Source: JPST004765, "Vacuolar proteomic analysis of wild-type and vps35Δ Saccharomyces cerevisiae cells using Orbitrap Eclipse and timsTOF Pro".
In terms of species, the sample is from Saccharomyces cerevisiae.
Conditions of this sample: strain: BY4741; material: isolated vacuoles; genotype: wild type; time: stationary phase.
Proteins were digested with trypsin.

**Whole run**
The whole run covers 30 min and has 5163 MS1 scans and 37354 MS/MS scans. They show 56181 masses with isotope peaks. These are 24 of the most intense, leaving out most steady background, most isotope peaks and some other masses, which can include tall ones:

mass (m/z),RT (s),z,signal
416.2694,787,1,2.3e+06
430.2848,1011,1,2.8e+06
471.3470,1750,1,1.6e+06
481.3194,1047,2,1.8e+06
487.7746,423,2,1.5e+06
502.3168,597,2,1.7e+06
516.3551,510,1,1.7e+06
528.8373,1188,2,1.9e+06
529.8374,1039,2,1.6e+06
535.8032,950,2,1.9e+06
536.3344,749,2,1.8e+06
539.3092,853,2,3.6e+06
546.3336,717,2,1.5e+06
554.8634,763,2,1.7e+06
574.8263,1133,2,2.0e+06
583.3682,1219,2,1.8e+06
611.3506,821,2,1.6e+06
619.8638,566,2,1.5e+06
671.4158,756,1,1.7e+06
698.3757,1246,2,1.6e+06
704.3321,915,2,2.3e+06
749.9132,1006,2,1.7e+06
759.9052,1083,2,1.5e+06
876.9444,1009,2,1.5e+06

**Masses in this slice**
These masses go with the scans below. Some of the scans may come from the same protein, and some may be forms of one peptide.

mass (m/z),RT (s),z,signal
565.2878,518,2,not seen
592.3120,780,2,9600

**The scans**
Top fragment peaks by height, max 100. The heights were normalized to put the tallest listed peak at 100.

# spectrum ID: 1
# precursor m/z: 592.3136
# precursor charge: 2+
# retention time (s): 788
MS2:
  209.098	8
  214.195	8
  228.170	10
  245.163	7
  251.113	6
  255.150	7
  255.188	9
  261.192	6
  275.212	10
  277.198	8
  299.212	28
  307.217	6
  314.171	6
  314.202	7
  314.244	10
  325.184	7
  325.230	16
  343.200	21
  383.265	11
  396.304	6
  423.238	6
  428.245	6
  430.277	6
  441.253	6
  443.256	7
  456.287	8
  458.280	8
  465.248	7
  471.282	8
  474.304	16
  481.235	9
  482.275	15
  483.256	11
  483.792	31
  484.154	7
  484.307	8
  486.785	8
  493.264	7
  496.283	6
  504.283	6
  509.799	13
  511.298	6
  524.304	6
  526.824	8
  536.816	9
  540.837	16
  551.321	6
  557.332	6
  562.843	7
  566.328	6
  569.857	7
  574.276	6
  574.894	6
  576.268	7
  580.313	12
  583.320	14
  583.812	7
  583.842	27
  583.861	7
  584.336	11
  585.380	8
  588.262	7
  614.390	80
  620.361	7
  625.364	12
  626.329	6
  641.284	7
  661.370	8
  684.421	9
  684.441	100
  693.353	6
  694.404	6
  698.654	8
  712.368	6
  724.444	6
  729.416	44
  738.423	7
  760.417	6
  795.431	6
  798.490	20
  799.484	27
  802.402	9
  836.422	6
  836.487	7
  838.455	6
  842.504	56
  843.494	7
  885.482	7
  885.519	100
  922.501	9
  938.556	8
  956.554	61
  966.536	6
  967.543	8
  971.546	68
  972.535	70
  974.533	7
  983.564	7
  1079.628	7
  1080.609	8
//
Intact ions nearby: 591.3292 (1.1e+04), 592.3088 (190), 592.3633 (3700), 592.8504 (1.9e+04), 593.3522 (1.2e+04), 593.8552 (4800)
Interpretation: NPSWVNNPKK
Posterior probability: 0.75
Other candidates: none
Identified fragments:
275.212: y2
443.256: y7(2+)
583.320: precursor-18(2+)
583.812: precursor-17(2+)
885.519: y7
972.535: y8

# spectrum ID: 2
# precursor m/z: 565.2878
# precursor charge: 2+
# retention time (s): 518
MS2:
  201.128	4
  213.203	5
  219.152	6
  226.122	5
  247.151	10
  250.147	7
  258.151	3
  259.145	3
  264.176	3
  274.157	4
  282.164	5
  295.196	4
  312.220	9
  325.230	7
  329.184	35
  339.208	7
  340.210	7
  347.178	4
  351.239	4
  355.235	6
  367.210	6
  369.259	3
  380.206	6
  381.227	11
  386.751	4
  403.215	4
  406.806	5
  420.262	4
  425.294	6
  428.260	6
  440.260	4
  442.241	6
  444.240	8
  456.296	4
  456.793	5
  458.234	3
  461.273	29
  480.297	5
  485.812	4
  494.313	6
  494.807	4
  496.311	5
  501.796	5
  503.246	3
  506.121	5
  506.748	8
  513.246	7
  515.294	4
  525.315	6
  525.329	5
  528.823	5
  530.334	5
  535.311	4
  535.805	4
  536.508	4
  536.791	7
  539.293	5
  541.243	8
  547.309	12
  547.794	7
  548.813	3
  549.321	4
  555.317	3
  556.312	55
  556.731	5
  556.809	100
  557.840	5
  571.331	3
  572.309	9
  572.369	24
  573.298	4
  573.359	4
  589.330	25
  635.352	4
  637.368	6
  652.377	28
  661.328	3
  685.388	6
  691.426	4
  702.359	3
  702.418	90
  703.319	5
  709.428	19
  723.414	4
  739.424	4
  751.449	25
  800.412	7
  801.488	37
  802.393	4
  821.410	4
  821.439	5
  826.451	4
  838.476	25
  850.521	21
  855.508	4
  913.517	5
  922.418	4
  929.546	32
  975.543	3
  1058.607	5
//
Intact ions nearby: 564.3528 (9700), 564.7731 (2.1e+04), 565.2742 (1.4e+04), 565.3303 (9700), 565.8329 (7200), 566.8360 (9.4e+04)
Interpretation: SLKDEIDNVP
Posterior probability: 0.65
Other candidates: none
Identified fragments:
201.128: b2
329.184: y3
444.240: b4
458.234: b8(2+)
539.293: y5-18
556.312: precursor-18(2+)
556.809: precursor-17(2+)
573.298: b5

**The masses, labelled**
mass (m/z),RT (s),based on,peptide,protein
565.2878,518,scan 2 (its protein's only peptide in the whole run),SLKDEIDNVP (uncertain),"FIG1, if the peptide is right (rests on one peptide)"
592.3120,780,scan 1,NPSWVNNPKK (uncertain),"ASM4, if the peptide is right"